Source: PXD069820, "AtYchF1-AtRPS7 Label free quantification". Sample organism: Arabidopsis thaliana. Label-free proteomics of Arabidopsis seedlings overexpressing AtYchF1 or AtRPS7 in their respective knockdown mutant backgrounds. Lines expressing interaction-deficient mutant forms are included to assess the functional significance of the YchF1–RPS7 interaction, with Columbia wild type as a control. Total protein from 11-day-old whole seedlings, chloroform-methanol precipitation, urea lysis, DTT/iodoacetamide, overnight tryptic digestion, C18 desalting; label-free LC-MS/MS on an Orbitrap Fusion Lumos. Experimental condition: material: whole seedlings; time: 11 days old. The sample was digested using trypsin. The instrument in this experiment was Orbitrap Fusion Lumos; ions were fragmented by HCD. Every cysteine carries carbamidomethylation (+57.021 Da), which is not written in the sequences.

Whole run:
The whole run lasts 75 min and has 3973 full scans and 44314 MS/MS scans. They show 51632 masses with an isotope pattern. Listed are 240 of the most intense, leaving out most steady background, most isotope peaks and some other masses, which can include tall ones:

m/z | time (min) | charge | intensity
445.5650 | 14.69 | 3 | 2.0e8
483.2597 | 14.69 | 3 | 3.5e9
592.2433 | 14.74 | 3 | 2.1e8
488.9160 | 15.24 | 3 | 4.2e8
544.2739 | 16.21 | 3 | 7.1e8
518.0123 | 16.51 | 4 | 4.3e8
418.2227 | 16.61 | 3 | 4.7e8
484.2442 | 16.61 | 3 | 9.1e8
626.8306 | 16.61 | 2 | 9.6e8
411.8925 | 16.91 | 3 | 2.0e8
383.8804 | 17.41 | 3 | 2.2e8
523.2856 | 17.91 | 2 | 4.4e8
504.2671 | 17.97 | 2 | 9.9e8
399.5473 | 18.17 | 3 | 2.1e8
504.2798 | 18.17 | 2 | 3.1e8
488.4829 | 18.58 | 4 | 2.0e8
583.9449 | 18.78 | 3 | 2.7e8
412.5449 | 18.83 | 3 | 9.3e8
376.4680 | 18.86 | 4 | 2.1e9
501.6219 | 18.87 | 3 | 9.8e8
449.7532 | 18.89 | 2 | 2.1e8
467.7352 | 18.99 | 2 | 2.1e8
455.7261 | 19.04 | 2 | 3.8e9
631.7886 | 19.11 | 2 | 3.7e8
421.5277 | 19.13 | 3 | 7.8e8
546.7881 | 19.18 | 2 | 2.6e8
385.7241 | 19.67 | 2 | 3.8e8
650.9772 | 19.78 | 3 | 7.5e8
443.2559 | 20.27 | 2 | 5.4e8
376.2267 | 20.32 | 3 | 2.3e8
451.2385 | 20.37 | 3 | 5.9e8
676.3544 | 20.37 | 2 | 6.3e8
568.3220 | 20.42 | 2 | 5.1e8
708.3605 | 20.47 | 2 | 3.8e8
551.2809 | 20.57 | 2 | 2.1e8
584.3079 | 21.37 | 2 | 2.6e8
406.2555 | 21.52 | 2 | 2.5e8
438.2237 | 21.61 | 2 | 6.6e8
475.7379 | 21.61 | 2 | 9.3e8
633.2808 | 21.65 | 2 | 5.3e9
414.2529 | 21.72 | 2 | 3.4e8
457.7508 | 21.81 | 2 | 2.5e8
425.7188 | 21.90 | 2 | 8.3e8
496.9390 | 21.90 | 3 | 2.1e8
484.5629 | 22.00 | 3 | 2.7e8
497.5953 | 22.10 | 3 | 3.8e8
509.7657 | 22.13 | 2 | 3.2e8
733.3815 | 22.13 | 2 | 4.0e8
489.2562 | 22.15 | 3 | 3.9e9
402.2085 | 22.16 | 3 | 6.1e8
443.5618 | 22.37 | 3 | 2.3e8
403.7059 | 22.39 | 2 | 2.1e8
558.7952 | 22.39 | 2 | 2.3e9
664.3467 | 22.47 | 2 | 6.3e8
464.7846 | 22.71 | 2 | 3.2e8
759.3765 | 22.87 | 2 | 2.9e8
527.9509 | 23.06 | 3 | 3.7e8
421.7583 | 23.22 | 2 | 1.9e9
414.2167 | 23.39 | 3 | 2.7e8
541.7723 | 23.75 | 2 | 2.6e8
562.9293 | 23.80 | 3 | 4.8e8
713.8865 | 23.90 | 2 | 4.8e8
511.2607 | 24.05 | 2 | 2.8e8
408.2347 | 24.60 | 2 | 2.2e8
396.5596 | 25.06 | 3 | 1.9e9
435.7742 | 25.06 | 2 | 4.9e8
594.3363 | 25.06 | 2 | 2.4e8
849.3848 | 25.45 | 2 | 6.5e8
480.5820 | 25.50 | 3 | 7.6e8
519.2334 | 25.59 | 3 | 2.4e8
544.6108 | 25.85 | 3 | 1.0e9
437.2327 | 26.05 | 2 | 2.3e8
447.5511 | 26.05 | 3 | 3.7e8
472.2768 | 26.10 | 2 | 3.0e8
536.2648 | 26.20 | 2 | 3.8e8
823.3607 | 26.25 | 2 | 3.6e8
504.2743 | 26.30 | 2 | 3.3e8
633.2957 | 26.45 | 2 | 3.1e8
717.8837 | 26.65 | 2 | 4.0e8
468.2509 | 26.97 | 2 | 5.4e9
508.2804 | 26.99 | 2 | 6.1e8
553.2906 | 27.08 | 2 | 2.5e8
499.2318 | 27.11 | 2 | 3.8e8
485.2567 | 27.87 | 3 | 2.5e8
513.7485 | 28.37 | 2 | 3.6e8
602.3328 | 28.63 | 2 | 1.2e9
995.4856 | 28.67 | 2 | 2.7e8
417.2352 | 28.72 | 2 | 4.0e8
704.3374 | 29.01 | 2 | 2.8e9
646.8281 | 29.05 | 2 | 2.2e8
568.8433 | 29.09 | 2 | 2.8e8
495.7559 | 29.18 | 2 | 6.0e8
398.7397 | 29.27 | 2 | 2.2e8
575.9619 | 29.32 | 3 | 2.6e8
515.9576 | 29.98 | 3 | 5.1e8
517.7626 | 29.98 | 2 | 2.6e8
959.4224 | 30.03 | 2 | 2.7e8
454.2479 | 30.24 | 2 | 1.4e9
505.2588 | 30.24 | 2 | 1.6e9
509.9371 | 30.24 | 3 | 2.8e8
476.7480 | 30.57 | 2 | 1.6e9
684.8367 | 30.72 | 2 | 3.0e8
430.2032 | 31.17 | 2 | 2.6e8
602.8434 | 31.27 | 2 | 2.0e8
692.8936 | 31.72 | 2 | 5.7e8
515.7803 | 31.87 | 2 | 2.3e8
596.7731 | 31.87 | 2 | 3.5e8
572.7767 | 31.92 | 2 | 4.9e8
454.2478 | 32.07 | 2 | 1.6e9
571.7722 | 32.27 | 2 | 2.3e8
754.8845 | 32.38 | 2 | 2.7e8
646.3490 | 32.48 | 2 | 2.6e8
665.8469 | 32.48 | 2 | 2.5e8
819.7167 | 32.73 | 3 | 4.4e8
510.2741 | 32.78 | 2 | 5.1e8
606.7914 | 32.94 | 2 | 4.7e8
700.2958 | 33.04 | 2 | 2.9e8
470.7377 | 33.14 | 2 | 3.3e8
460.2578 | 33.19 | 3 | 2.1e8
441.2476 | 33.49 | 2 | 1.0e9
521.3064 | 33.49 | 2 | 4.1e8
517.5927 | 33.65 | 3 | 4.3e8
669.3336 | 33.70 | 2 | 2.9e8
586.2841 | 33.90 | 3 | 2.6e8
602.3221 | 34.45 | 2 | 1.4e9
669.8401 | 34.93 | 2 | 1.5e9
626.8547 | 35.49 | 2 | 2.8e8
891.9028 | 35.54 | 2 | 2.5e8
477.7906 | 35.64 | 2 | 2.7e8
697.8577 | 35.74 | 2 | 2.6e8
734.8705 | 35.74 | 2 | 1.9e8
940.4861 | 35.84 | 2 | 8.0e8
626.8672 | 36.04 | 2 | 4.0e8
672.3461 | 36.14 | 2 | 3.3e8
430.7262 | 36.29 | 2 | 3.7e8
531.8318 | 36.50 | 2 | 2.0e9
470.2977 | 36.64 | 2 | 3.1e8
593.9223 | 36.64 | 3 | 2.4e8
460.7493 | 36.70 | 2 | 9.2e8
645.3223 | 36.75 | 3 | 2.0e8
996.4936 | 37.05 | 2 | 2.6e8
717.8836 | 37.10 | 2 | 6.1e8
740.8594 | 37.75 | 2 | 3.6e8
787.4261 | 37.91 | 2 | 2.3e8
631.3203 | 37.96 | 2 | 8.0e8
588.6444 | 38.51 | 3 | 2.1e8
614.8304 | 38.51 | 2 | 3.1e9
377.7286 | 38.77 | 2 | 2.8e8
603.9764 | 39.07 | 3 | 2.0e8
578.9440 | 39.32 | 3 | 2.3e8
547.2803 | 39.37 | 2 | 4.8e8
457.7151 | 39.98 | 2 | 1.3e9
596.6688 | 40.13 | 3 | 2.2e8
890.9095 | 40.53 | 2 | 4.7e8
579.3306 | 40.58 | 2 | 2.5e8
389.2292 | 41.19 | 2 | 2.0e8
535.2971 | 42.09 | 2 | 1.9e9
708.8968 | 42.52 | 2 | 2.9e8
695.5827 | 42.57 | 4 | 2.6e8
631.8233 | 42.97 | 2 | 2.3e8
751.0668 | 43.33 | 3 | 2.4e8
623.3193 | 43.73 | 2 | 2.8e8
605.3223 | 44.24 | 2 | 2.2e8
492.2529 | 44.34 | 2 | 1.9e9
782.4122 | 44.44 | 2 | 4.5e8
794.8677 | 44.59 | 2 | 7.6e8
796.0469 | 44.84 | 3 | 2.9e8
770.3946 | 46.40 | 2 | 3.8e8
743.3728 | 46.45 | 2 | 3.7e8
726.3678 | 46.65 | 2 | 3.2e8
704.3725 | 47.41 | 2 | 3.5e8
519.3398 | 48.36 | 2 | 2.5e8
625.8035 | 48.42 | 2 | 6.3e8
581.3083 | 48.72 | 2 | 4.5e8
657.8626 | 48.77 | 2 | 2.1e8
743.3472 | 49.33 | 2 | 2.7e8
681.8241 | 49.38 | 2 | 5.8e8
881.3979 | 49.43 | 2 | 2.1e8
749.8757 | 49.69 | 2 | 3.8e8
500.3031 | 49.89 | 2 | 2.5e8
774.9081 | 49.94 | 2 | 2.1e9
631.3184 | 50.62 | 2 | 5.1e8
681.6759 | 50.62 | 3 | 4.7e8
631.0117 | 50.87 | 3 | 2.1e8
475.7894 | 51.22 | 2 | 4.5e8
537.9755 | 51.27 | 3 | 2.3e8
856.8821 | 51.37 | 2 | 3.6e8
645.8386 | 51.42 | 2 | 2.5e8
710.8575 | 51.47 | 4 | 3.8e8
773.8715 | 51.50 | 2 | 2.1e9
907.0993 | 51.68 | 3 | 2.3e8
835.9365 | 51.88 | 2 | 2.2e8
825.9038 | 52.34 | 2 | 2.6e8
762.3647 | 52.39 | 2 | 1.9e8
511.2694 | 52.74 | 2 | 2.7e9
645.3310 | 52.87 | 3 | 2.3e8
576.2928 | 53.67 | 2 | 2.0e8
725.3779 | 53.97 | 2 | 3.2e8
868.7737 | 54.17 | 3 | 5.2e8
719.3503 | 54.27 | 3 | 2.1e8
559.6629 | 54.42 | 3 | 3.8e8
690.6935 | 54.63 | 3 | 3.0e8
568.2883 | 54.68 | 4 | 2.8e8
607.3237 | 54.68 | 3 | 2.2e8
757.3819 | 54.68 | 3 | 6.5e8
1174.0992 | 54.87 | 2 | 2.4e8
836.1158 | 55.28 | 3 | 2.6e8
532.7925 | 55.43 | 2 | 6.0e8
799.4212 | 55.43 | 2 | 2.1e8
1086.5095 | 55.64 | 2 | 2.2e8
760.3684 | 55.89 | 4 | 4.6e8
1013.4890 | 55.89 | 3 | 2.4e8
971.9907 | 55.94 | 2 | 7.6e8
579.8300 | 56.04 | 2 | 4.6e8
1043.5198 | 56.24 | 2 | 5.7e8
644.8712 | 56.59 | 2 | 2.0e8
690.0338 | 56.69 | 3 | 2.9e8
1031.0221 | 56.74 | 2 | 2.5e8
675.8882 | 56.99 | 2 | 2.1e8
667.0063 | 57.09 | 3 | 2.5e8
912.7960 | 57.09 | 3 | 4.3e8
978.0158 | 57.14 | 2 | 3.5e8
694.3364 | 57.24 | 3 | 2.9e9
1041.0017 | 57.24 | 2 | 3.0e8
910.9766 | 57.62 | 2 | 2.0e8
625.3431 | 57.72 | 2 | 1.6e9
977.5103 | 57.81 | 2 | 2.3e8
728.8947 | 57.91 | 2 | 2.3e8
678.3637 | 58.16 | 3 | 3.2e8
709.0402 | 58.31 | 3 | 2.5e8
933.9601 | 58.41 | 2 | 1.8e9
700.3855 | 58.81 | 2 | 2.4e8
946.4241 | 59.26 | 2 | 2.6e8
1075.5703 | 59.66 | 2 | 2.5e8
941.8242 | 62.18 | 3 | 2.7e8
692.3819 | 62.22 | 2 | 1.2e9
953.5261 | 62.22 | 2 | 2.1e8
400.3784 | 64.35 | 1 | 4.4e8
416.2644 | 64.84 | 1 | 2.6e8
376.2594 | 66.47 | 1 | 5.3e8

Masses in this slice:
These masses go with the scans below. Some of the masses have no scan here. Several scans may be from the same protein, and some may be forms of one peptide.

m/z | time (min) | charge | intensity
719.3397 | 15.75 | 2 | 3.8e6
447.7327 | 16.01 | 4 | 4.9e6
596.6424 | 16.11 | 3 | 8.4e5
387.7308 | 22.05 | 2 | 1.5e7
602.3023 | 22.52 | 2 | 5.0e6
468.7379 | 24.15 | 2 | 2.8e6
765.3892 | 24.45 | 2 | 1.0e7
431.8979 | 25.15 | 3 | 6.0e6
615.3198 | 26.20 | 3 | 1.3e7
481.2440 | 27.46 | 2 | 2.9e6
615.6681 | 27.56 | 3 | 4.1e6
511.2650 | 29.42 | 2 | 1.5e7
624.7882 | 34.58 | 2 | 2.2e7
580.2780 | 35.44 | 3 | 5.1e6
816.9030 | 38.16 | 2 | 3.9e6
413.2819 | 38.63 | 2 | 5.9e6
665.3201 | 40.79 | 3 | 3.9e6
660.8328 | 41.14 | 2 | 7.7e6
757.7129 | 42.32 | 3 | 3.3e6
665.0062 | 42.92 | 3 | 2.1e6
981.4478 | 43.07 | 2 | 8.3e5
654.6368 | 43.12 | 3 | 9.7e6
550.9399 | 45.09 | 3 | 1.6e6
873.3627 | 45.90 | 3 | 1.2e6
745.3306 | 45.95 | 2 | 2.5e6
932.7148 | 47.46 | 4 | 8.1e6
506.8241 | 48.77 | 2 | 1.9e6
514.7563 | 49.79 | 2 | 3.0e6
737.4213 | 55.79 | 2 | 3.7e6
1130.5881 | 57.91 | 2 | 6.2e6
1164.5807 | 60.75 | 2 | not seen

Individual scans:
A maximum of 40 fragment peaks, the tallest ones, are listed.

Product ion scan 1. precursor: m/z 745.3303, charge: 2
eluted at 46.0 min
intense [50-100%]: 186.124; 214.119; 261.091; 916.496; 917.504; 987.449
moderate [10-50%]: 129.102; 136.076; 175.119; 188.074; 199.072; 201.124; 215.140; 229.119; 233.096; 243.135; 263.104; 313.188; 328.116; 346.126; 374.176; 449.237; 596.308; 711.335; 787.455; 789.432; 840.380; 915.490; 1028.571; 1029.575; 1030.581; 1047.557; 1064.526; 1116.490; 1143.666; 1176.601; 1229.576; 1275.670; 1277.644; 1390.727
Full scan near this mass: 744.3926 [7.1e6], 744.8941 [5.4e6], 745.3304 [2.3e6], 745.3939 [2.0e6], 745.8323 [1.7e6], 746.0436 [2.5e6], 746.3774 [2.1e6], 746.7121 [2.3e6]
Fragment matches: 449.237 -> y4; 596.308 -> y5 +F; 711.335 -> y6 +D; 840.380 -> y7 +E; 987.449 -> y8 +F; 1116.490 -> y9 +E; 1229.576 -> y10 +I; 261.091 -> b2 +ME; 374.176 -> b3 +I; 129.102 -> y1-H2O; 233.096 -> a2
Match: MEIEFEDFSNTK (confidence 99%)
Protein: MATH domain-containing protein (AXX17_At3g30800, A0A178VE46)

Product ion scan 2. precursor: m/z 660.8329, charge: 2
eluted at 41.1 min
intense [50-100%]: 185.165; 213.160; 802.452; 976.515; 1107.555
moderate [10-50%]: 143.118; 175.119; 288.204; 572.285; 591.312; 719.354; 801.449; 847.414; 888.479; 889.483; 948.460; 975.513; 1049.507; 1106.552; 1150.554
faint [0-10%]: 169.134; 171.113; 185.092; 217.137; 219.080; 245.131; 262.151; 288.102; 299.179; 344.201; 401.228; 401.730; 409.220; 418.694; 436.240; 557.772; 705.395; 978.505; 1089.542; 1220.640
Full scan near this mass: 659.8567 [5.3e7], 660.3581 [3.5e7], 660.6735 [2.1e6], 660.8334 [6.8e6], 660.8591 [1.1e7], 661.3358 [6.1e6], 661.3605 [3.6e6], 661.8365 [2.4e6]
Fragment matches: 175.119 -> y1 +R; 262.151 -> y2 +S; 409.220 -> y3 +F; 572.285 -> y4 +Y; 719.354 -> y5 +F; 847.414 -> y6 +Q; 948.460 -> y7 +T; 1049.507 -> y8 +T; 1150.554 -> y9 +T; 171.113 -> b2 +GL; 143.118 -> a2
Match: GLTTTQFYFSR (confidence 99%)
Protein: Magnesium protoporphyrin IX methyltransferase, chloroplastic (CHLM, Q9SW18)
Apparently also in the isolation window: VIMSSPLSTDLR/2 at m/z 659.86, with 213.160 -> b2; 288.204 -> y2; 344.201 -> b3; 591.312 -> y5; 801.449 -> y7; 888.479 -> y8; 975.513 -> y9; 1106.552 -> y10

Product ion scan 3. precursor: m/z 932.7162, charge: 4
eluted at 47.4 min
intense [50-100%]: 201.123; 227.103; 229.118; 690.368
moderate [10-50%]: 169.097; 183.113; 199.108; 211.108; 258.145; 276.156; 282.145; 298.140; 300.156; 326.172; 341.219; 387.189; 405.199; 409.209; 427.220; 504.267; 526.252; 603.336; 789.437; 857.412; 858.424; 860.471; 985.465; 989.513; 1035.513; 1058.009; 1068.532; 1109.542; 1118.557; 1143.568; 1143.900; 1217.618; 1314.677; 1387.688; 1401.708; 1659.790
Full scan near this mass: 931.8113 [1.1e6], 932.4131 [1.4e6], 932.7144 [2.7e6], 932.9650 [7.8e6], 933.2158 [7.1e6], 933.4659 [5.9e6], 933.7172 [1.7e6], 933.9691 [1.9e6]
Fragment matches: 276.156 -> y2 +EK; 405.199 -> y3 +E; 504.267 -> y4 +V; 603.336 -> y5 +V; 690.368 -> y6 +S; 789.437 -> y7 +V; 860.471 -> y8 +A; 989.513 -> y9 +E; 1118.557 -> y10 +E; 1217.618 -> y11 +V; 1314.677 -> y12 +P; 1401.708 -> y13 +S; 1659.790 -> y15 +EE; 858.424 -> y23^3; 1143.568 -> y31^3; 229.118 -> b2 +EV; 300.156 -> b3 +A; 526.252 -> b5 +PE; 258.145 -> y2-H2O; 387.189 -> y3-H2O; 211.108 -> b2-H2O; 282.145 -> b3-H2O; 201.123 -> a2; 169.097 -> int(AP); 199.108 -> int(PE-CO); 227.103 -> int(PE); 298.140 -> int(APE); 326.172 -> int(PEV); 427.220 -> int(PEVT); 1143.900 -> y31^3+i
Match: EVAPEVTTQAEEVKTEQAKEESPVEEAVSVVEEK (confidence 99%)
Protein: Cytochrome c oxidase subunit 6b-1 (COX6B-1, Q9S7L9)

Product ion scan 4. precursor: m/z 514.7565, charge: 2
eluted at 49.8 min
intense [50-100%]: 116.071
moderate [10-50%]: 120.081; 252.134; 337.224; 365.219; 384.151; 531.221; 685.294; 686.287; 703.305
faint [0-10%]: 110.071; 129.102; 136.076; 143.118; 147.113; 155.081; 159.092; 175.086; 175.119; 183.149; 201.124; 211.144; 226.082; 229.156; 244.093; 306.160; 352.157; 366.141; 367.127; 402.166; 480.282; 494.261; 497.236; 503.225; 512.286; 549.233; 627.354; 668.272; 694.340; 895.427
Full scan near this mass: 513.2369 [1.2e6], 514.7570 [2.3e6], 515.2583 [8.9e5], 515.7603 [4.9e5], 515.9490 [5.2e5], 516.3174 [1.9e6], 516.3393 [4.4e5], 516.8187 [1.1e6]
Fragment matches: 116.071 -> y1 +P; 229.156 -> y2 +L; 480.282 -> y5 +PGP; 627.354 -> y6 +F; 244.093 -> b2 +EN; 402.166 -> b4 +GT; 549.233 -> b5 +F; 703.305 -> b7 +PG; 211.144 -> y2-H2O; 365.219 -> y4-H2O; 226.082 -> b2-H2O; 384.151 -> b4-H2O; 531.221 -> b5-H2O; 685.294 -> b7-H2O; 686.287 -> b7-NH3; 895.427 -> b9-H2O; 155.081 -> int(PG); 252.134 -> int(PGP); 120.081 -> imm. F
Match: ENGTFPGPLP (confidence 99%)
Protein: Cytochrome c oxidase subunit 6b-1 (COX6B-1, Q9S7L9)

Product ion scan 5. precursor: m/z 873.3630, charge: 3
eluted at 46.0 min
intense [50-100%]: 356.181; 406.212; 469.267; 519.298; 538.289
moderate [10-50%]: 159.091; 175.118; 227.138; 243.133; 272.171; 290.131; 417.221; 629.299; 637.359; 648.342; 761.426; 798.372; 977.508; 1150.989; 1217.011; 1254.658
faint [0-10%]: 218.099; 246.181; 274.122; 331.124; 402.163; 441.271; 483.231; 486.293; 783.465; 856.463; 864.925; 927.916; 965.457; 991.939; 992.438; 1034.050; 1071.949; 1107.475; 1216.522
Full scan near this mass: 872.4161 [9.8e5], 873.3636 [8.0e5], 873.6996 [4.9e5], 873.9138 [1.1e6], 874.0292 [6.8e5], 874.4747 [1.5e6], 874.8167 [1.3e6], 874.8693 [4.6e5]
Fragment matches: 175.118 -> y1 +R; 417.221 -> y3 +QN; 965.457 -> y7; 483.231 -> y7^2; 798.372 -> y12^2; 991.939 -> y15^2 +EEE; 1071.949 -> y16^2 +C; 1107.475 -> y17^2 +A; 1150.989 -> y18^2 +S; 1216.522 -> y19^2 +M; 290.131 -> a2; 159.091 -> imm. W; 992.438 -> y15^2+i
Match: WMSACEEESWLEDYNRDQNR (confidence 90%)
Protein: 65-kDa microtubule-associated protein 1 (MAP65-1, Q9FLP0) (or a close relative)

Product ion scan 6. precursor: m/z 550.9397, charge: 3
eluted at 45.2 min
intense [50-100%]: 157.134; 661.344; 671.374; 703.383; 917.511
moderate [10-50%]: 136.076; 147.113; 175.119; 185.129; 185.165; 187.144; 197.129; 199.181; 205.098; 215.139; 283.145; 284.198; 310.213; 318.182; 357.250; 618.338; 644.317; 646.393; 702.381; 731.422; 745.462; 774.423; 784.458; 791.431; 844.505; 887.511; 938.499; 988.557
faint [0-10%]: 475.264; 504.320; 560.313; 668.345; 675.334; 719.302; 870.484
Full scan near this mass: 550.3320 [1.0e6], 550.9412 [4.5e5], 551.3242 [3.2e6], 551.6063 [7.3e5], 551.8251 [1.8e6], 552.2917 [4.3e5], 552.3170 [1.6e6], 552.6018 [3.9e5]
Fragment matches: 147.113 -> y1 +K; 668.345 -> y12^2
Match: EWAAEKEALEAFEK (confidence 60%); alternatively none of these (confidence 40%)
Protein: Linoleate 9S-lipoxygenase 1 (LOX1, Q06327), if the peptide is right

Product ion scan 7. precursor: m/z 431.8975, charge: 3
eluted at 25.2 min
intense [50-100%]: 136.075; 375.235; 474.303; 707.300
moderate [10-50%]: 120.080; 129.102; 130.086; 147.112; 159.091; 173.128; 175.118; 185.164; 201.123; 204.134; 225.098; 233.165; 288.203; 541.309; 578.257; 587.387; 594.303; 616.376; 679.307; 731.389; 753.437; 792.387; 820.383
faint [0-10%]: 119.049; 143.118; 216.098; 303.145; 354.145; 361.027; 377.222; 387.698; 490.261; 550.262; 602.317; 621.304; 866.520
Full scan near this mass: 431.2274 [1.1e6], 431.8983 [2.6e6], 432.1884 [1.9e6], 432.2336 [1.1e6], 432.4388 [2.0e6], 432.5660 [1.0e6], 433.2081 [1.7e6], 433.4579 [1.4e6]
Fragment matches: 175.118 -> y1 +R; 288.203 -> y2 +L; 375.235 -> y3 +S; 474.303 -> y4 +V; 587.387 -> y5 +L; 578.257 -> b4; 707.300 -> b5 +E; 820.383 -> b6 +L; 303.145 -> b2-NH3; 550.262 -> a4; 679.307 -> a5; 792.387 -> a6; 173.128 -> int(SL-CO); 201.123 -> int(SL); 136.075 -> imm. Y
Match: YREEELVSLR (confidence 99%)
Protein: Linoleate 9S-lipoxygenase 1 (LOX1, Q06327)

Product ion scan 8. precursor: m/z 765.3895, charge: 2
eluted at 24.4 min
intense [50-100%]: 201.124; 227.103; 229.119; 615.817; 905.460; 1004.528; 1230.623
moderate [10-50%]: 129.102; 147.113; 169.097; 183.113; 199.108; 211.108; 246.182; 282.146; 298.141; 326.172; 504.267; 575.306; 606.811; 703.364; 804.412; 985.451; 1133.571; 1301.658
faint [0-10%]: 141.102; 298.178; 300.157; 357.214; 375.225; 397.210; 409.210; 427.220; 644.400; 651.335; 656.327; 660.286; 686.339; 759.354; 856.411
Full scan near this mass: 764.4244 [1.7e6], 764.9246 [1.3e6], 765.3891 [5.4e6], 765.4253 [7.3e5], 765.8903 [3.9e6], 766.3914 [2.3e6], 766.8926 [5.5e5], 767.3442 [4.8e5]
Fragment matches: 147.113 -> y1 +K; 246.182 -> y2 +V; 375.225 -> y3 +E; 504.267 -> y4 +E; 575.306 -> y5 +A; 703.364 -> y6 +Q; 804.412 -> y7 +T; 905.460 -> y8 +T; 1004.528 -> y9 +V; 1133.571 -> y10 +E; 1230.623 -> y11 +P; 615.817 -> y11^2; 1301.658 -> y12 +A; 651.335 -> y12^2; 229.119 -> b2 +EV; 300.157 -> b3 +A; 397.210 -> b4 +P; 129.102 -> y1-H2O; 357.214 -> y3-H2O; 686.339 -> y6-NH3; 606.811 -> y11-H2O^2; 211.108 -> b2-H2O; 282.146 -> b3-H2O; 201.124 -> a2; 141.102 -> int(AP-CO); 169.097 -> int(AP); 199.108 -> int(PE-CO); 227.103 -> int(PE); 298.141 -> int(APE); 326.172 -> int(PEV); 427.220 -> int(PEVT); 656.327 -> int(PEVTTQ)
Match: EVAPEVTTQAEEVK (confidence 99%)
Protein: Cytochrome c oxidase subunit 6b-1 (COX6B-1, Q9S7L9)

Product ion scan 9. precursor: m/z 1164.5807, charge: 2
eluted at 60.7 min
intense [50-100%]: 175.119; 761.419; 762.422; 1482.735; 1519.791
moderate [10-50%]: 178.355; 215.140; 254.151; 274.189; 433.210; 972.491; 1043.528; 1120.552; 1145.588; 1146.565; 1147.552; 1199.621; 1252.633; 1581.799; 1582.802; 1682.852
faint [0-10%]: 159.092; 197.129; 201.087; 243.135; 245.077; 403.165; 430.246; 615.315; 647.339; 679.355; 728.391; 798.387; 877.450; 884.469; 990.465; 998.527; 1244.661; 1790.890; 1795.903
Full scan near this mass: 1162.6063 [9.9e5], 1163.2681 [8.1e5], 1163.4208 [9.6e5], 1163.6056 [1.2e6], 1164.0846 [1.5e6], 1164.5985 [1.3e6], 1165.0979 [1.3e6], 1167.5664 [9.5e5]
Fragment matches: 175.119 -> y1 +R; 679.355 -> y5; 1252.633 -> y10; 1519.791 -> y13 +PAV; 1682.852 -> y14 +Y; 243.135 -> b2 +EI; 215.140 -> a2; 403.165 -> int(IEC)
Match: EIECLYPAVPSFLEYVQNR selected as M+1 (confidence 70%); alternatively NLRQM(+15.99)QASPSRGAQELSGEPR (confidence 10%); alternatively none of these (confidence 20%)
Another sequence also explains some of the peaks.
Protein: Ubiquitin C-terminal hydrolase 12 (UBP12, Q9FPT1), if the peptide is right

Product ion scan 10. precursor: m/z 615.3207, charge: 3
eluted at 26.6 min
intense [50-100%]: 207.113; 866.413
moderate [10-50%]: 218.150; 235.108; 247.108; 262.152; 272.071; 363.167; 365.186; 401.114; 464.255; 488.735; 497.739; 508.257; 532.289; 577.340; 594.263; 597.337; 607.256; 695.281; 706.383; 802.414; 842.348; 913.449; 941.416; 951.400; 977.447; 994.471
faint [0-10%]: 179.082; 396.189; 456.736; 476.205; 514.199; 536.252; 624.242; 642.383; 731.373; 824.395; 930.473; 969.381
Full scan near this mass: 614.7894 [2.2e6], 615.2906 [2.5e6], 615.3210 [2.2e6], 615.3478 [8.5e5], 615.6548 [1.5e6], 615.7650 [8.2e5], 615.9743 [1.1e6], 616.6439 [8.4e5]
Fragment matches: 532.289 -> y4; 824.395 -> y6 +EY
Match: NPRPVLGGTQEYPYPR (confidence 60%); alternatively none of these (confidence 40%)
Protein: Linoleate 9S-lipoxygenase 1 (LOX1, Q06327), if the peptide is right
Apparently also in the isolation window: SFQCELVM(+15.99)AK/2 at m/z 614.79, with 218.150 -> y2; 235.108 -> b2; 363.167 -> b3; 365.186 -> y3; 464.255 -> y4; 577.340 -> y5; 706.383 -> y6; 866.413 -> y7; 994.471 -> y8

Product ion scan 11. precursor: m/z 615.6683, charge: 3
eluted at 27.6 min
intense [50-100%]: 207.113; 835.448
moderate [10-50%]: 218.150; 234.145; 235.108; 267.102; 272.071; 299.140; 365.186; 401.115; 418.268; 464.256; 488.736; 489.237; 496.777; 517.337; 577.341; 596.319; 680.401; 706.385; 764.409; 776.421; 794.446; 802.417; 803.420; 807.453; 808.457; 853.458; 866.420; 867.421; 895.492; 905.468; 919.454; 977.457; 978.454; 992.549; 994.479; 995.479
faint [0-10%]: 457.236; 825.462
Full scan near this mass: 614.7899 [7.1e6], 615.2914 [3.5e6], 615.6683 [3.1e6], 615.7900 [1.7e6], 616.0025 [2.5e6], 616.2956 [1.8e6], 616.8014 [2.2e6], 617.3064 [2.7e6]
Fragment matches: 234.145 -> y2 +SK; 418.268 -> y4 +AI; 517.337 -> y5 +V; 680.401 -> y6 +Y; 794.446 -> y7 +N; 895.492 -> y8 +T; 992.549 -> y9 +P; 496.777 -> y9^2; 853.458 -> b8; 596.319 -> b5-H2O; 764.409 -> b7-H2O; 835.448 -> b8-H2O; 825.462 -> a8
Match: ETLNRPAAPTNYVAISK (confidence 90%)
Protein: 65-kDa microtubule-associated protein 1 (MAP65-1, Q9FLP0)
Apparently also in the isolation window: SFQCELVM(+15.99)AK/2 at m/z 614.79, with 218.150 -> y2; 235.108 -> b2; 365.186 -> y3; 464.256 -> y4; 577.341 -> y5; 706.385 -> y6; 866.420 -> y7; 994.479 -> y8

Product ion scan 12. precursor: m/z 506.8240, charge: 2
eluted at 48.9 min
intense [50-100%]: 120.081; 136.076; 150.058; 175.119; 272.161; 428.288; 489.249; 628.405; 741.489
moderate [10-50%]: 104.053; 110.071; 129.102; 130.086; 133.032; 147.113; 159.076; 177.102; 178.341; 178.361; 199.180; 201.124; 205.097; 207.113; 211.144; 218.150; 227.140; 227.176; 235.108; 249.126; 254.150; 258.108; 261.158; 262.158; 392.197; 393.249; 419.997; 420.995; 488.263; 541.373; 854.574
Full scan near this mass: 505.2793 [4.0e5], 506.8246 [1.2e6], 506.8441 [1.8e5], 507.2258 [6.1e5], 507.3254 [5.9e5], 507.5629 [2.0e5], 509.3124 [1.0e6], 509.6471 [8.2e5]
Fragment matches: 147.113 -> y1 +K; 218.150 -> y2 +A; 428.288 -> y4 +PL; 541.373 -> y5 +I; 628.405 -> y6 +S; 741.489 -> y7 +L; 854.574 -> y8 +L; 159.076 -> b2 +TG; 272.161 -> b3 +L; 129.102 -> y1-H2O; 130.086 -> y1-NH3; 201.124 -> y2-NH3; 254.150 -> b3-H2O; 199.180 -> int(LL-CO); 211.144 -> int(IP); 227.176 -> int(LL)
Match: TGLLSIPLAK (confidence 99%)
Protein: Magnesium protoporphyrin IX methyltransferase, chloroplastic (CHLM, Q9SW18)

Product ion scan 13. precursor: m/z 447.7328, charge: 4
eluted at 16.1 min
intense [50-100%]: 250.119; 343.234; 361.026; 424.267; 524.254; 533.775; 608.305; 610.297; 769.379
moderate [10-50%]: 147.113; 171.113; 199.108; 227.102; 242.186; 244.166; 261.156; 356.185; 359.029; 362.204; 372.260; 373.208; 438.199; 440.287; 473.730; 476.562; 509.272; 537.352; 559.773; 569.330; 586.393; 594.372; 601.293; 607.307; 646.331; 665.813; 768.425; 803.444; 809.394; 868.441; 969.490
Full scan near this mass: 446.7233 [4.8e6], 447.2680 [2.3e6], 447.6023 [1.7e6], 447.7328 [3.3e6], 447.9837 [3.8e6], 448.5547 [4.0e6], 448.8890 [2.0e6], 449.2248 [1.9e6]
Fragment matches: 147.113 -> y1 +K; 261.156 -> y2 +N; 362.204 -> y3 +T; 509.272 -> y4 +F; 646.331 -> y5 +H; 809.394 -> y6 +Y; 473.730 -> y7^2 +H; 524.254 -> y8^2 +T; 559.773 -> y9^2 +A; 610.297 -> y10^2 +T; 242.186 -> b2 +KL; 343.234 -> b3 +T; 440.287 -> b4 +P; 569.330 -> b5 +E; 601.293 -> y10-H2O^2; 665.813 -> y11-H2O^2
Match: KLTPETATHYHFTNK (confidence 99%)
Protein: transaldolase (At1g12230, F4IC59)

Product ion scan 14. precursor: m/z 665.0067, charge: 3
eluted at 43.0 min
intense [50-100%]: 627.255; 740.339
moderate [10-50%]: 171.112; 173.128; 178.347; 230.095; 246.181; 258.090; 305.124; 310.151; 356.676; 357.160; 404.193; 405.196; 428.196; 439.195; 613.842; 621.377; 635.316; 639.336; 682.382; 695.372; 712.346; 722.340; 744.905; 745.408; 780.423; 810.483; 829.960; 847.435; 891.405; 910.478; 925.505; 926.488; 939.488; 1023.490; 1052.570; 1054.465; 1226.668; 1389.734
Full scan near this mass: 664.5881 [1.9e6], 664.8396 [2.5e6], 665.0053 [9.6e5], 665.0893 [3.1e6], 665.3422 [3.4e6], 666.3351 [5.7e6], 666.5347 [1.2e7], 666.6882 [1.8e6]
Fragment matches: 635.316 -> y5; 722.340 -> y6 +S; 1023.490 -> y9 +PGF; 847.435 -> y16^2
Match: EAVSGGLKVEPGFSPFSER (confidence 60%); alternatively none of these (confidence 40%)
Protein: hypothetical protein (At3g12345, A0A384KES6), if the peptide is right

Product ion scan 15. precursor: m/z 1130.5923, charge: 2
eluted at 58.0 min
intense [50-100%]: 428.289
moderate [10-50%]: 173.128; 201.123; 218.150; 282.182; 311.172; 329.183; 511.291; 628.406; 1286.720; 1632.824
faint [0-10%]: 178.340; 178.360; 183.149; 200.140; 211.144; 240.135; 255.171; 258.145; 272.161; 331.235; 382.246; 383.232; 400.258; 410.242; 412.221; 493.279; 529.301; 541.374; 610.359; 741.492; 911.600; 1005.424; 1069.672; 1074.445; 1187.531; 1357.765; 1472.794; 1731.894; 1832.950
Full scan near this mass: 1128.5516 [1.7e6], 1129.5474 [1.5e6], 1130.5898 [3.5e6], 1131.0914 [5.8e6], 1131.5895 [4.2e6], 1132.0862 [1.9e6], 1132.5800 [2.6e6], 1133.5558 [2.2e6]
Against scan 12, this peptide measures about 1247.54 Da heavier. Recurring here: scan 12's y2, y4, y5, y6 and y7.
Fragment matches: 218.150 -> y2 +AK; 331.235 -> y3 +L; 428.289 -> y4 +P; 541.374 -> y5 +I; 628.406 -> y6 +S; 741.492 -> y7 +L; 911.600 -> y9 +GL; 1069.672 -> y11 +GT; 1286.720 -> y13 +GC; 1357.765 -> y14 +A; 1472.794 -> y15 +D; 1632.824 -> y16 +C; 1731.894 -> y17 +V; 1832.950 -> y18 +T; 201.123 -> b2 +SL; 272.161 -> b3 +A; 329.183 -> b4 +G; 529.301 -> b6 +VT; 200.140 -> y2-H2O; 311.172 -> b4-H2O; 410.242 -> b5-H2O; 511.291 -> b6-H2O; 610.359 -> b7-H2O; 173.128 -> a2; 183.149 -> int(IP-CO); 211.144 -> int(IP); 240.135 -> int(GVT-H2O); 258.145 -> int(GVT); 282.182 -> int(PLA)
Match: SLAGVTVCDAGCGTGLLSIPLAK (confidence 99%)
Protein: Magnesium protoporphyrin IX methyltransferase, chloroplastic (CHLM, Q9SW18)

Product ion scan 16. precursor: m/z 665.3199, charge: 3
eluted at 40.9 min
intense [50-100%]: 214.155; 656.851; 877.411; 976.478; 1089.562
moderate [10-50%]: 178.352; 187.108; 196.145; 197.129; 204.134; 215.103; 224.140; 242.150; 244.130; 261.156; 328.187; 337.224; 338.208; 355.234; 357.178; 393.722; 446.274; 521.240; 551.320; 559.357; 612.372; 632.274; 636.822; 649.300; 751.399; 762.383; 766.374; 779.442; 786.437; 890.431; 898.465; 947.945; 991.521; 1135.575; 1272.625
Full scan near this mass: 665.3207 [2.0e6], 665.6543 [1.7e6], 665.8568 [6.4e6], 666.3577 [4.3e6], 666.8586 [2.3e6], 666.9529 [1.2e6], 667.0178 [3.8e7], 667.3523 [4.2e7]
Fragment matches: 446.274 -> y4; 559.357 -> y5 +I; 779.442 -> y7 +GY; 991.521 -> y9 +PD; 1135.575 -> y11 +GS; 1272.625 -> y12 +H; 636.822 -> y12^2; 766.374 -> y14^2 +CV; 890.431 -> y16^2 +TF; 947.945 -> y17^2 +D; 215.103 -> b2 +VD; 187.108 -> a2
Match: VDTFCVHGSPDGYITGIR (confidence 99%)
Protein: Chloroplastic lipocalin (CHL, Q9STS7)
Apparently also in the isolation window: QILVDLQMENK/2 at m/z 665.86, with 242.150 -> b2; 261.156 -> y2; 355.234 -> b3; 521.240 -> y4; 649.300 -> y5; 762.383 -> y6; 877.411 -> y7; 976.478 -> y8; 1089.562 -> y9

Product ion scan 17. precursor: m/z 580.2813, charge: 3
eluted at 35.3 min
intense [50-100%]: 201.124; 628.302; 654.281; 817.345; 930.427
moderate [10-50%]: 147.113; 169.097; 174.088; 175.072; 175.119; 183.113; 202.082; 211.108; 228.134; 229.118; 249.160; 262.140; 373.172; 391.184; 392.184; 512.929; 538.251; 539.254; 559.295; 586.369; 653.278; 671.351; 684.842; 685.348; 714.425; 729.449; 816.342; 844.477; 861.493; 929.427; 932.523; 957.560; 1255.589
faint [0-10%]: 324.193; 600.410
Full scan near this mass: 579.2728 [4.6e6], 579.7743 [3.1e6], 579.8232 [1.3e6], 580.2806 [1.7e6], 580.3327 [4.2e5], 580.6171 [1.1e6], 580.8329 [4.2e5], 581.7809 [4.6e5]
Fragment matches: 175.119 -> y1 +R; 671.351 -> y5; 1255.589 -> y10; 628.302 -> y10^2; 684.842 -> y11^2 +I; 512.929 -> y13^3 +PA; 175.072 -> a2; 685.348 -> y11^2+i
Match: DSPAIPDDEKYSFVR (confidence 90%)
Protein: transaldolase (At1g12230, F4IC59)
Apparently also in the isolation window: EVLYDFEDK/2 at m/z 579.27, with 147.113 -> y1; 229.118 -> b2; 262.140 -> y2; 391.184 -> y3; 538.251 -> y4; 653.278 -> y5; 816.342 -> y6; 929.427 -> y7

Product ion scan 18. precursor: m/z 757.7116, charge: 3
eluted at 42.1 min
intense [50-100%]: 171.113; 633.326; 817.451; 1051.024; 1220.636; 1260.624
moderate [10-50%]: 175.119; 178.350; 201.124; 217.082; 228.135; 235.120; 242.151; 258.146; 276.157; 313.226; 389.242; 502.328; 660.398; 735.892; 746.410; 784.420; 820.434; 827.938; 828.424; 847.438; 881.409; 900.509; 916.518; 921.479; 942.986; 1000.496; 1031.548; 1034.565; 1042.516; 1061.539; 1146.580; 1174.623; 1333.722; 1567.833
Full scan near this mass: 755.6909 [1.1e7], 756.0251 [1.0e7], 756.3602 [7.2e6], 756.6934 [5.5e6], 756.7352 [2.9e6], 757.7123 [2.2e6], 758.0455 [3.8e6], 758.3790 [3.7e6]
Fragment matches: 276.157 -> y2 +EK; 389.242 -> y3 +L; 502.328 -> y4 +L; 660.398 -> y6 +GT; 820.434 -> y7 +C; 921.479 -> y8 +T; 1034.565 -> y9 +I; 1220.636 -> y11 +GE; 1333.722 -> y12 +L; 735.892 -> y13^2 +H; 1567.833 -> y14 +P; 784.420 -> y14^2; 827.938 -> y15^2 +S; 942.986 -> y17^2 +TE; 1000.496 -> y18^2 +D; 1051.024 -> y19^2 +T; 171.113 -> b2 +AV; 258.146 -> y2-H2O; 1146.580 -> y10-NH3; 1042.516 -> y19-NH3^2; 201.124 -> int(VT); 217.082 -> int(TD); 235.120 -> int(PH)
Match: AVTDTESPHLGEITCGTLLEK (confidence 99%)
Protein: 65-kDa microtubule-associated protein 1 (MAP65-1, Q9FLP0)
Apparently also in the isolation window: LAGVLDVYEAHLSK/2 at m/z 757.92, with 242.151 -> b3; 847.438 -> y7; 1031.548 -> b10; 1061.539 -> y9; 1174.623 -> y10

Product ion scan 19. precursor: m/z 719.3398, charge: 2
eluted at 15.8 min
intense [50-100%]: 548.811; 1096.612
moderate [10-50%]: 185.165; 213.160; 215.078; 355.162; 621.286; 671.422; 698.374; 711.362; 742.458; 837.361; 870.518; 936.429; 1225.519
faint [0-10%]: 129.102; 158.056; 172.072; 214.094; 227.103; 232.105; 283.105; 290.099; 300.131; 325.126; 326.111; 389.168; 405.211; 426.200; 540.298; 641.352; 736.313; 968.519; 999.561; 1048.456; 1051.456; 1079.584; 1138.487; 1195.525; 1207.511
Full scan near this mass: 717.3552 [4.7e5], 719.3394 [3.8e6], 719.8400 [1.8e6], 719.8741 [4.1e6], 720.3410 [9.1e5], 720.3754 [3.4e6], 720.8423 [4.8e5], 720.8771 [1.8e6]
Fragment matches: 405.211 -> y4; 621.286 -> y6 +SE; 736.313 -> y7 +D; 837.361 -> y8 +T; 936.429 -> y9 +V; 1051.456 -> y10 +D; 1138.487 -> y11 +S; 1225.519 -> y12 +S; 213.160 -> b2 +LV; 129.102 -> y1-H2O; 1207.511 -> y12-H2O; 185.165 -> a2; 290.099 -> int(SSD); 389.168 -> int(VSSD)
Match: LVSSDVTDSENGSK (confidence 99%)
Protein: Linoleate 9S-lipoxygenase 1 (LOX1, Q06327)

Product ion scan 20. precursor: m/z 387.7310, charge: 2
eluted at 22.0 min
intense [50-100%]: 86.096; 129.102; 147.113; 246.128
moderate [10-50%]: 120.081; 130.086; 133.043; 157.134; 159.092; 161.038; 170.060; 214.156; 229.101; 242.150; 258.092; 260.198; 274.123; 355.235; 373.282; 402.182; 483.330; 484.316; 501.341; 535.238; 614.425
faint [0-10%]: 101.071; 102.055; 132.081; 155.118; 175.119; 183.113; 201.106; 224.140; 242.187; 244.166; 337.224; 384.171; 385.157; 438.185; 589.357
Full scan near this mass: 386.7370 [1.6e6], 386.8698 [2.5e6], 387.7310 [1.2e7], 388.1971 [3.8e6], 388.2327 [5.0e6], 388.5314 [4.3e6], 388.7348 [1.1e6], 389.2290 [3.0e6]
Fragment matches: 147.113 -> y1 +K; 260.198 -> y2 +L; 373.282 -> y3 +L; 501.341 -> y5 +AG; 614.425 -> y6 +L; 274.123 -> b2 +CL; 402.182 -> b4 +AG; 129.102 -> y1-H2O; 130.086 -> y1-NH3; 242.187 -> y2-H2O; 484.316 -> y5-NH3; 384.171 -> b4-H2O; 133.043 -> a1; 246.128 -> a2; 242.150 -> int(LAG); 355.235 -> int(LAGL); 86.096 -> imm. L/I
Match: CLAGLLK (confidence 50%); alternatively CLAGLIK (confidence 50%)
Mass alone cannot separate the I and L versions.
Protein: DExH-box ATP-dependent RNA helicase DExH13 (BRR2B, O48534) (or a close relative)

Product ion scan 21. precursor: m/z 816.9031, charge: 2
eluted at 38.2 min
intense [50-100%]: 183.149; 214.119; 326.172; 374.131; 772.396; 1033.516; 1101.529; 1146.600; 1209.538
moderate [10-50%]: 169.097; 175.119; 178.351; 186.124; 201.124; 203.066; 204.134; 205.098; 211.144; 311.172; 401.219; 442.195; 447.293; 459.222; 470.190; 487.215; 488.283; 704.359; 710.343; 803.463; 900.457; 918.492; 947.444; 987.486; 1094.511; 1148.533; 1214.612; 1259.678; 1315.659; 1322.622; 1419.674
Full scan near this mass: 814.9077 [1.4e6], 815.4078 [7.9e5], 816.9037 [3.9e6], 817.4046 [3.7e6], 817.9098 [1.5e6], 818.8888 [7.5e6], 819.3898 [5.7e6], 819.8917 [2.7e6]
Fragment matches: 204.134 -> y2 +GK; 488.283 -> y5 +GNL; 704.359 -> y7 +SE; 947.444 -> y9 +EN; 1094.511 -> y10 +F; 1209.538 -> y11 +D; 1322.622 -> y12 +I; 1419.674 -> y13 +P; 710.343 -> y13^2; 214.119 -> b2 +VN; 311.172 -> b3 +P; 186.124 -> a2; 326.172 -> int(PID)
Match: VNPIDFENSEGNLGK (confidence 90%)
Protein: Adenylosuccinate lyase (At4g18440, Q8RY94)

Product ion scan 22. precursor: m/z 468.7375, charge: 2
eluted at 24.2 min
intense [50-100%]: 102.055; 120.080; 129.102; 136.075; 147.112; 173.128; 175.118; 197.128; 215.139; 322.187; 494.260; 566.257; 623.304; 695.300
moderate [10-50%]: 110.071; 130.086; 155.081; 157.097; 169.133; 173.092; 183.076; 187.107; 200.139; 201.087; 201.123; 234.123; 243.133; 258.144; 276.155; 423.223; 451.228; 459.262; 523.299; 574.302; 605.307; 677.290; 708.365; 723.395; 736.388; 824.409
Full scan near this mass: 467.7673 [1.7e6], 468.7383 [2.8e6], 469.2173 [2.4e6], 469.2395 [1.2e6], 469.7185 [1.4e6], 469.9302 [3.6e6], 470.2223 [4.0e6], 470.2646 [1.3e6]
Fragment matches: 147.112 -> y1 +K; 276.155 -> y2 +E; 423.223 -> y3 +F; 494.260 -> y4 +A; 623.304 -> y5 +E; 736.388 -> y6 +L; 201.087 -> b2 +EA; 129.102 -> y1-H2O; 130.086 -> y1-NH3; 258.144 -> y2-H2O; 183.076 -> b2-H2O; 102.055 -> a1; 173.092 -> a2; 120.080 -> imm. F
Match: EALEAFEK (confidence 99%)
Protein: Linoleate 9S-lipoxygenase 1 (LOX1, Q06327)

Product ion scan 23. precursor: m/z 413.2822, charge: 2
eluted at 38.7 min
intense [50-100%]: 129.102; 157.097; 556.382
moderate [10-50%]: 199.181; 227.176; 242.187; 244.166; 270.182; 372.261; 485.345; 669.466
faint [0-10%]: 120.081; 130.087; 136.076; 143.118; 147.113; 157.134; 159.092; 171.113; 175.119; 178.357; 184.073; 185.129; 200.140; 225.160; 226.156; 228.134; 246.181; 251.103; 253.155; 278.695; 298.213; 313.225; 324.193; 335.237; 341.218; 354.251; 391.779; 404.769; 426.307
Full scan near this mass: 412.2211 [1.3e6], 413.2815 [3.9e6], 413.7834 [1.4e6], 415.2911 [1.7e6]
Fragment matches: 147.113 -> y1 +K; 244.166 -> y2 +P; 372.261 -> y3 +K; 485.345 -> y4 +I; 227.176 -> b2 +LI; 341.218 -> b3 +N; 129.102 -> y1-H2O; 130.087 -> y1-NH3; 226.156 -> y2-H2O; 354.251 -> y3-H2O; 324.193 -> b3-NH3; 199.181 -> a2; 313.225 -> a3; 404.769 -> precursor-NH3^2
Match: LINIKPK (confidence 98%)
Protein: F10B6.20 (Q9LQV1)

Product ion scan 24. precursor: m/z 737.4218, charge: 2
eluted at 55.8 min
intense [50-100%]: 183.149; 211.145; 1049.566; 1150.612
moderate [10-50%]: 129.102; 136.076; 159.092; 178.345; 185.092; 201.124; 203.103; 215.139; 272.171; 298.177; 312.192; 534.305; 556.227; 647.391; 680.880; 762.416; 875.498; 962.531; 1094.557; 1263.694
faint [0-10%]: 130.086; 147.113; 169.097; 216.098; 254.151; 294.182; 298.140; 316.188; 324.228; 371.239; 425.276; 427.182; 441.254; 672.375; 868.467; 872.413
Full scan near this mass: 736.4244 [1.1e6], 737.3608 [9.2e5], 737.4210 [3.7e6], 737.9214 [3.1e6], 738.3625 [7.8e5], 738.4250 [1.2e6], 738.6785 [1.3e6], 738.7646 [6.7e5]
Fragment matches: 272.171 -> y2 +PR; 371.239 -> y3 +V; 534.305 -> y4 +Y; 647.391 -> y5 +I; 762.416 -> y6 +D; 875.498 -> y7 +L; 962.531 -> y8 +S; 1049.566 -> y9 +S; 1150.612 -> y10 +T; 1263.694 -> y11 +I; 680.880 -> y12^2 +P; 211.145 -> b2 +LP; 324.228 -> b3 +I; 425.276 -> b4 +T; 183.149 -> a2; 201.124 -> int(SL); 215.139 -> int(IT); 294.182 -> int(PIT-H2O); 312.192 -> int(PIT); 136.076 -> imm. Y
Match: LPITSSLDIYVPR (confidence 99%)
Protein: Linoleate 9S-lipoxygenase 1 (LOX1, Q06327)

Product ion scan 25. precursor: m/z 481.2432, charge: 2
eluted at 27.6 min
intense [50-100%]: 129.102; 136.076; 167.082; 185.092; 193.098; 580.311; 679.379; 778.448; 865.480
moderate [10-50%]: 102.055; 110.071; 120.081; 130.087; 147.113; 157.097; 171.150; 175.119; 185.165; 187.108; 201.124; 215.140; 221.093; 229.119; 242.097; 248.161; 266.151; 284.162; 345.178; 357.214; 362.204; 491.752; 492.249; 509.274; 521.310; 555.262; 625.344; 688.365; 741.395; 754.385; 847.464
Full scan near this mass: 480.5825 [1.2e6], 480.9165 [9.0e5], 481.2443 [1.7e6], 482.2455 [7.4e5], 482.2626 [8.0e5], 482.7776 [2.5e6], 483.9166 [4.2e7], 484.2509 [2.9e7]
Fragment matches: 147.113 -> y1 +K; 521.310 -> y4 +VQF; 741.395 -> y6 +GY; 221.093 -> b2 +GY; 129.102 -> y1-H2O; 130.087 -> y1-NH3; 193.098 -> a2; 120.081 -> imm. F; 136.076 -> imm. Y
Match: GYGYVQFK (confidence 90%)
Protein: Polyadenylate-binding protein RBP47B' (RBP47B', Q8VXZ9)

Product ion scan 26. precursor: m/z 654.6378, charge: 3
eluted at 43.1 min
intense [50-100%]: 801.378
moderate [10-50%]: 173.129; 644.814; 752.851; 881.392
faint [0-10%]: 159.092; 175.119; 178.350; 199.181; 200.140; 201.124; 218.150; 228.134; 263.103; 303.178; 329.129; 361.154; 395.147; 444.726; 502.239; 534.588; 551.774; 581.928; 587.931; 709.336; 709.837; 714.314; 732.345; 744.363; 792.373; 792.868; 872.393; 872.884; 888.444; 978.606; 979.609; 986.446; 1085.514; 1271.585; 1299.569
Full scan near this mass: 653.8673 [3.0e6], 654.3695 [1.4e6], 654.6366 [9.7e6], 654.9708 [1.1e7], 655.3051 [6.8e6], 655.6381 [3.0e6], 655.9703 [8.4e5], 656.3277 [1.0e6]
Fragment matches: 175.119 -> y1 +R; 303.178 -> y2 +Q; 732.345 -> y5 +WNE; 888.444 -> y6 +R; 444.726 -> y6^2; 502.239 -> y7^2 +D; 551.774 -> y8^2 +V; 644.814 -> y9^2 +W; 709.336 -> y10^2 +E; 752.851 -> y11^2 +S; 801.378 -> y12^2 +P; 534.588 -> y12^3; 881.392 -> y13^2 +C; 587.931 -> y13^3; 201.124 -> b2 +SL; 361.154 -> b3 +C; 986.446 -> y7-NH3; 1085.514 -> y8-NH3; 1271.585 -> y9-NH3; 792.373 -> y12-H2O^2; 792.868 -> y12-NH3^2; 872.393 -> y13-H2O^2; 872.884 -> y13-NH3^2; 173.129 -> a2; 714.314 -> int(PSEWVD); 159.092 -> imm. W; 709.837 -> y10^2+i
Match: SLCPSEWVDRWNEQR (confidence 99%)
Protein: Cytochrome c oxidase subunit 6b-1 (COX6B-1, Q9S7L9)

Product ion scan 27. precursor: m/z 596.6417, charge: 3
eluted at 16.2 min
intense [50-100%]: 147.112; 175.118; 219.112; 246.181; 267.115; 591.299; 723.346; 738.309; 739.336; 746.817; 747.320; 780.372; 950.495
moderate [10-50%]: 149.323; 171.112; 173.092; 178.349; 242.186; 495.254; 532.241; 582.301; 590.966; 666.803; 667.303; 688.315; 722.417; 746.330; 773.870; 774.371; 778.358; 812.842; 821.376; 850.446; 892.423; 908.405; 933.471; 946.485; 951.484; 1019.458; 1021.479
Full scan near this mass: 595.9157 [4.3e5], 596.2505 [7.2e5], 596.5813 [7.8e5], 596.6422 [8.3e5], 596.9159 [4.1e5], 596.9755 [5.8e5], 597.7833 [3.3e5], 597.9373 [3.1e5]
Fragment matches: 147.112 -> y1 +K; 723.346 -> y12^2; 773.870 -> y13^2 +T; 242.186 -> b2 +KL; 173.092 -> y3-NH3^2; 590.966 -> precursor-NH3^3; 591.299 -> precursor-NH3^3+i; 774.371 -> y13^2+i
Match: KLTPETATHYHFTNK (confidence 60%); alternatively none of these (confidence 40%)
Protein: transaldolase (At1g12230, F4IC59), if the peptide is right

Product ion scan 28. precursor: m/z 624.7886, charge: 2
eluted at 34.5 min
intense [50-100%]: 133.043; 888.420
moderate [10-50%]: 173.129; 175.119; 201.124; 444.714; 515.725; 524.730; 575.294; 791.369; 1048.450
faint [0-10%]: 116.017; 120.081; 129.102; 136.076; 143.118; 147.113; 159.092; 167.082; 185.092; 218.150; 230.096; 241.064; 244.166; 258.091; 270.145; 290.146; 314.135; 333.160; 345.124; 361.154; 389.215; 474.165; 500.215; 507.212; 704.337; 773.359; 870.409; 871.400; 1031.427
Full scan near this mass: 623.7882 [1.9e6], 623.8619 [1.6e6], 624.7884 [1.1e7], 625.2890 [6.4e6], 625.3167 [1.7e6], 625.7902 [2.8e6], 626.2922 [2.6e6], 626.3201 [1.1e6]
Against scan 26, this peptide measures about 713.33 Da lighter. The peaks in common include scan 26's b2, b3 and y1. Moved by the same mass, divided by the ion's charge: scan 26's y12^2 to 444.714 (y7^2 here), y13^2 to 524.730 (y8^2 here).
Fragment matches: 175.119 -> y1 +R; 290.146 -> y2 +D; 389.215 -> y3 +V; 575.294 -> y4 +W; 704.337 -> y5 +E; 791.369 -> y6 +S; 888.420 -> y7 +P; 444.714 -> y7^2; 1048.450 -> y8 +C; 524.730 -> y8^2; 201.124 -> b2 +SL; 361.154 -> b3 +C; 773.359 -> y6-H2O; 870.409 -> y7-H2O; 871.400 -> y7-NH3; 1031.427 -> y8-NH3; 515.725 -> y8-H2O^2; 173.129 -> a2; 333.160 -> a3; 167.082 -> int(PS-H2O); 185.092 -> int(PS); 230.096 -> int(CP-CO); 258.091 -> int(CP); 314.135 -> int(PSE); 345.124 -> int(CPS); 474.165 -> int(CPSE); 500.215 -> int(PSEW); 133.043 -> imm. C(cam); 159.092 -> imm. W
Match: SLCPSEWVDR (confidence 99%)
Protein: Cytochrome c oxidase subunit 6b-1 (COX6B-1, Q9S7L9)

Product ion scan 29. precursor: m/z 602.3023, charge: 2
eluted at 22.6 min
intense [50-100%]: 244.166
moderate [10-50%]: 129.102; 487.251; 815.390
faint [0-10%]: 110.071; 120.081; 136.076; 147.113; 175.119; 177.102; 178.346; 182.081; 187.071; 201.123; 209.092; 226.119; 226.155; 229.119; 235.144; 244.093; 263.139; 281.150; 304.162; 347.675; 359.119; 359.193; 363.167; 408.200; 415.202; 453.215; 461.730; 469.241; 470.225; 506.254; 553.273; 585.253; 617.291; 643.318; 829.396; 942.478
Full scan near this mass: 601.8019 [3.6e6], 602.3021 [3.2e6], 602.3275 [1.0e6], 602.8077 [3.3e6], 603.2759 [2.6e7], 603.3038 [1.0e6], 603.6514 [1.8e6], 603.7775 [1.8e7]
Fragment matches: nothing assigned
Match: unidentified

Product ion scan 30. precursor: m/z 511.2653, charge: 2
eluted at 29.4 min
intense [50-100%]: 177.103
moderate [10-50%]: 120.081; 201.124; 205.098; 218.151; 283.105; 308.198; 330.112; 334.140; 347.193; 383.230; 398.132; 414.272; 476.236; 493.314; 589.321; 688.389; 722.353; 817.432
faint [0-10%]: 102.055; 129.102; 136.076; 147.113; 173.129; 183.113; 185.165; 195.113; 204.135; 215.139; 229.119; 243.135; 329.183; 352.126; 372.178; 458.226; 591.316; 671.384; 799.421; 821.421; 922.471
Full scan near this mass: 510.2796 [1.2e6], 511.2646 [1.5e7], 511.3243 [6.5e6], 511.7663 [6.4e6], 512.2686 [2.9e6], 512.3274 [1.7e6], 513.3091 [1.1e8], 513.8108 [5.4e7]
Fragment matches: 147.113 -> y1 +K; 218.151 -> y2 +A; 347.193 -> y3 +E; 476.236 -> y4 +E; 589.321 -> y5 +I; 688.389 -> y6 +V; 817.432 -> y7 +E; 205.098 -> b2 +GF; 334.140 -> b3 +E; 129.102 -> y1-H2O; 201.124 -> y2-NH3; 329.183 -> y3-H2O; 458.226 -> y4-H2O; 799.421 -> y7-H2O; 177.103 -> a2; 215.139 -> int(IE-CO); 229.119 -> int(EV); 243.135 -> int(IE); 372.178 -> int(IEE); 102.055 -> imm. E; 120.081 -> imm. F
Match: GFEVIEEAK (confidence 99%)
Protein: Peroxidase 69 (PER69, Q96511)

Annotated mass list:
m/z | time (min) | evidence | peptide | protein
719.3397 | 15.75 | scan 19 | LVSSDVTDSENGSK | LOX1
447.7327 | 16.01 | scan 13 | KLTPETATHYHFTNK | transaldolase (F4IC59)
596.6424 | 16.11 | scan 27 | KLTPETATHYHFTNK (uncertain) | transaldolase (F4IC59), if the peptide is right
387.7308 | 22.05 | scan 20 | CLAGLLK (I or L uncertain) | BRR2B (or a close relative)
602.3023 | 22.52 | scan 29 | unknown | -
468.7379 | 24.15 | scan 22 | EALEAFEK | LOX1
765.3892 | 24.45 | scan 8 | EVAPEVTTQAEEVK | COX6B-1
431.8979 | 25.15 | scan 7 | YREEELVSLR | LOX1
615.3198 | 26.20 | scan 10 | NPRPVLGGTQEYPYPR (uncertain) | LOX1, if the peptide is right
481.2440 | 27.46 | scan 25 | GYGYVQFK | RBP47B'
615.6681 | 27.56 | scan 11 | ETLNRPAAPTNYVAISK | MAP65-1
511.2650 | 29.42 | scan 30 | GFEVIEEAK | PER69
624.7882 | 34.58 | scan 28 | SLCPSEWVDR | COX6B-1
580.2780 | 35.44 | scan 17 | DSPAIPDDEKYSFVR | transaldolase (F4IC59)
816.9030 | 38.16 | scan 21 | VNPIDFENSEGNLGK | Adenylosuccinate lyase (Q8RY94)
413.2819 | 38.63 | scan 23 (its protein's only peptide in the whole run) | LINIKPK | F10B6.20 (Q9LQV1) (rests on one peptide)
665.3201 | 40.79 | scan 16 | VDTFCVHGSPDGYITGIR | CHL
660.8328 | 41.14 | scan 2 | GLTTTQFYFSR | CHLM
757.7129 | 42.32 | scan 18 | AVTDTESPHLGEITCGTLLEK | MAP65-1
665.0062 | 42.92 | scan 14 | EAVSGGLKVEPGFSPFSER (uncertain) | hypothetical protein (A0A384KES6), if the peptide is right
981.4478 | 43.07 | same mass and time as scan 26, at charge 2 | SLCPSEWVDRWNEQR | COX6B-1
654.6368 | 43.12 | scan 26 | SLCPSEWVDRWNEQR | COX6B-1
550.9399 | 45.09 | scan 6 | EWAAEKEALEAFEK (uncertain) | LOX1, if the peptide is right
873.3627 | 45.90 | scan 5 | WMSACEEESWLEDYNRDQNR | MAP65-1 (or a close relative)
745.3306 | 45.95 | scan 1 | MEIEFEDFSNTK | MATH domain-containing protein (A0A178VE46)
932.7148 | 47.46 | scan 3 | EVAPEVTTQAEEVKTEQAKEESPVEEAVSVVEEK | COX6B-1
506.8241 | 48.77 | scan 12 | TGLLSIPLAK | CHLM
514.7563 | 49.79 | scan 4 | ENGTFPGPLP | COX6B-1
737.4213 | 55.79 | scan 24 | LPITSSLDIYVPR | LOX1
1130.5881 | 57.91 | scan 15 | SLAGVTVCDAGCGTGLLSIPLAK | CHLM
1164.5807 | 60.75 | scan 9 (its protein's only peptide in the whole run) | EIECLYPAVPSFLEYVQNR selected as M+1 (uncertain) | UBP12, if the peptide is right (rests on one peptide)

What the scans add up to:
- Scans 2, 12 and 15: 3 peptides of Magnesium protoporphyrin IX methyltransferase, chloroplastic (CHLM, Q9SW18). These scans cover residues 142-164 and 295-305 of its 312 residues.
- Scans 3, 4, 8, 26 and 28: 5 peptides of Cytochrome c oxidase subunit 6b-1 (COX6B-1, Q9S7L9). These scans cover residues 35-68 and 167-191 of its 191 residues.
- Scans 5, 11 and 18: 3 peptides of 65-kDa microtubule-associated protein 1 (MAP65-1, Q9FLP0). These scans cover residues 2-22, 387-406 and 551-567 of its 587 residues. 1 of the peptides could also come from a close relative.
- Scans 7, 19, 22 and 24: 4 peptides of Linoleate 9S-lipoxygenase 1 (LOX1, Q06327). These scans cover residues 58-71, 177-186, 248-260 and 798-805 of its 859 residues. Scans 6 and 10 may belong here too.
- Scans 13 and 17: 2 peptides of transaldolase (At1g12230, F4IC59). These scans cover residues 349-378 of its 427 residues. Scan 27 may belong here too.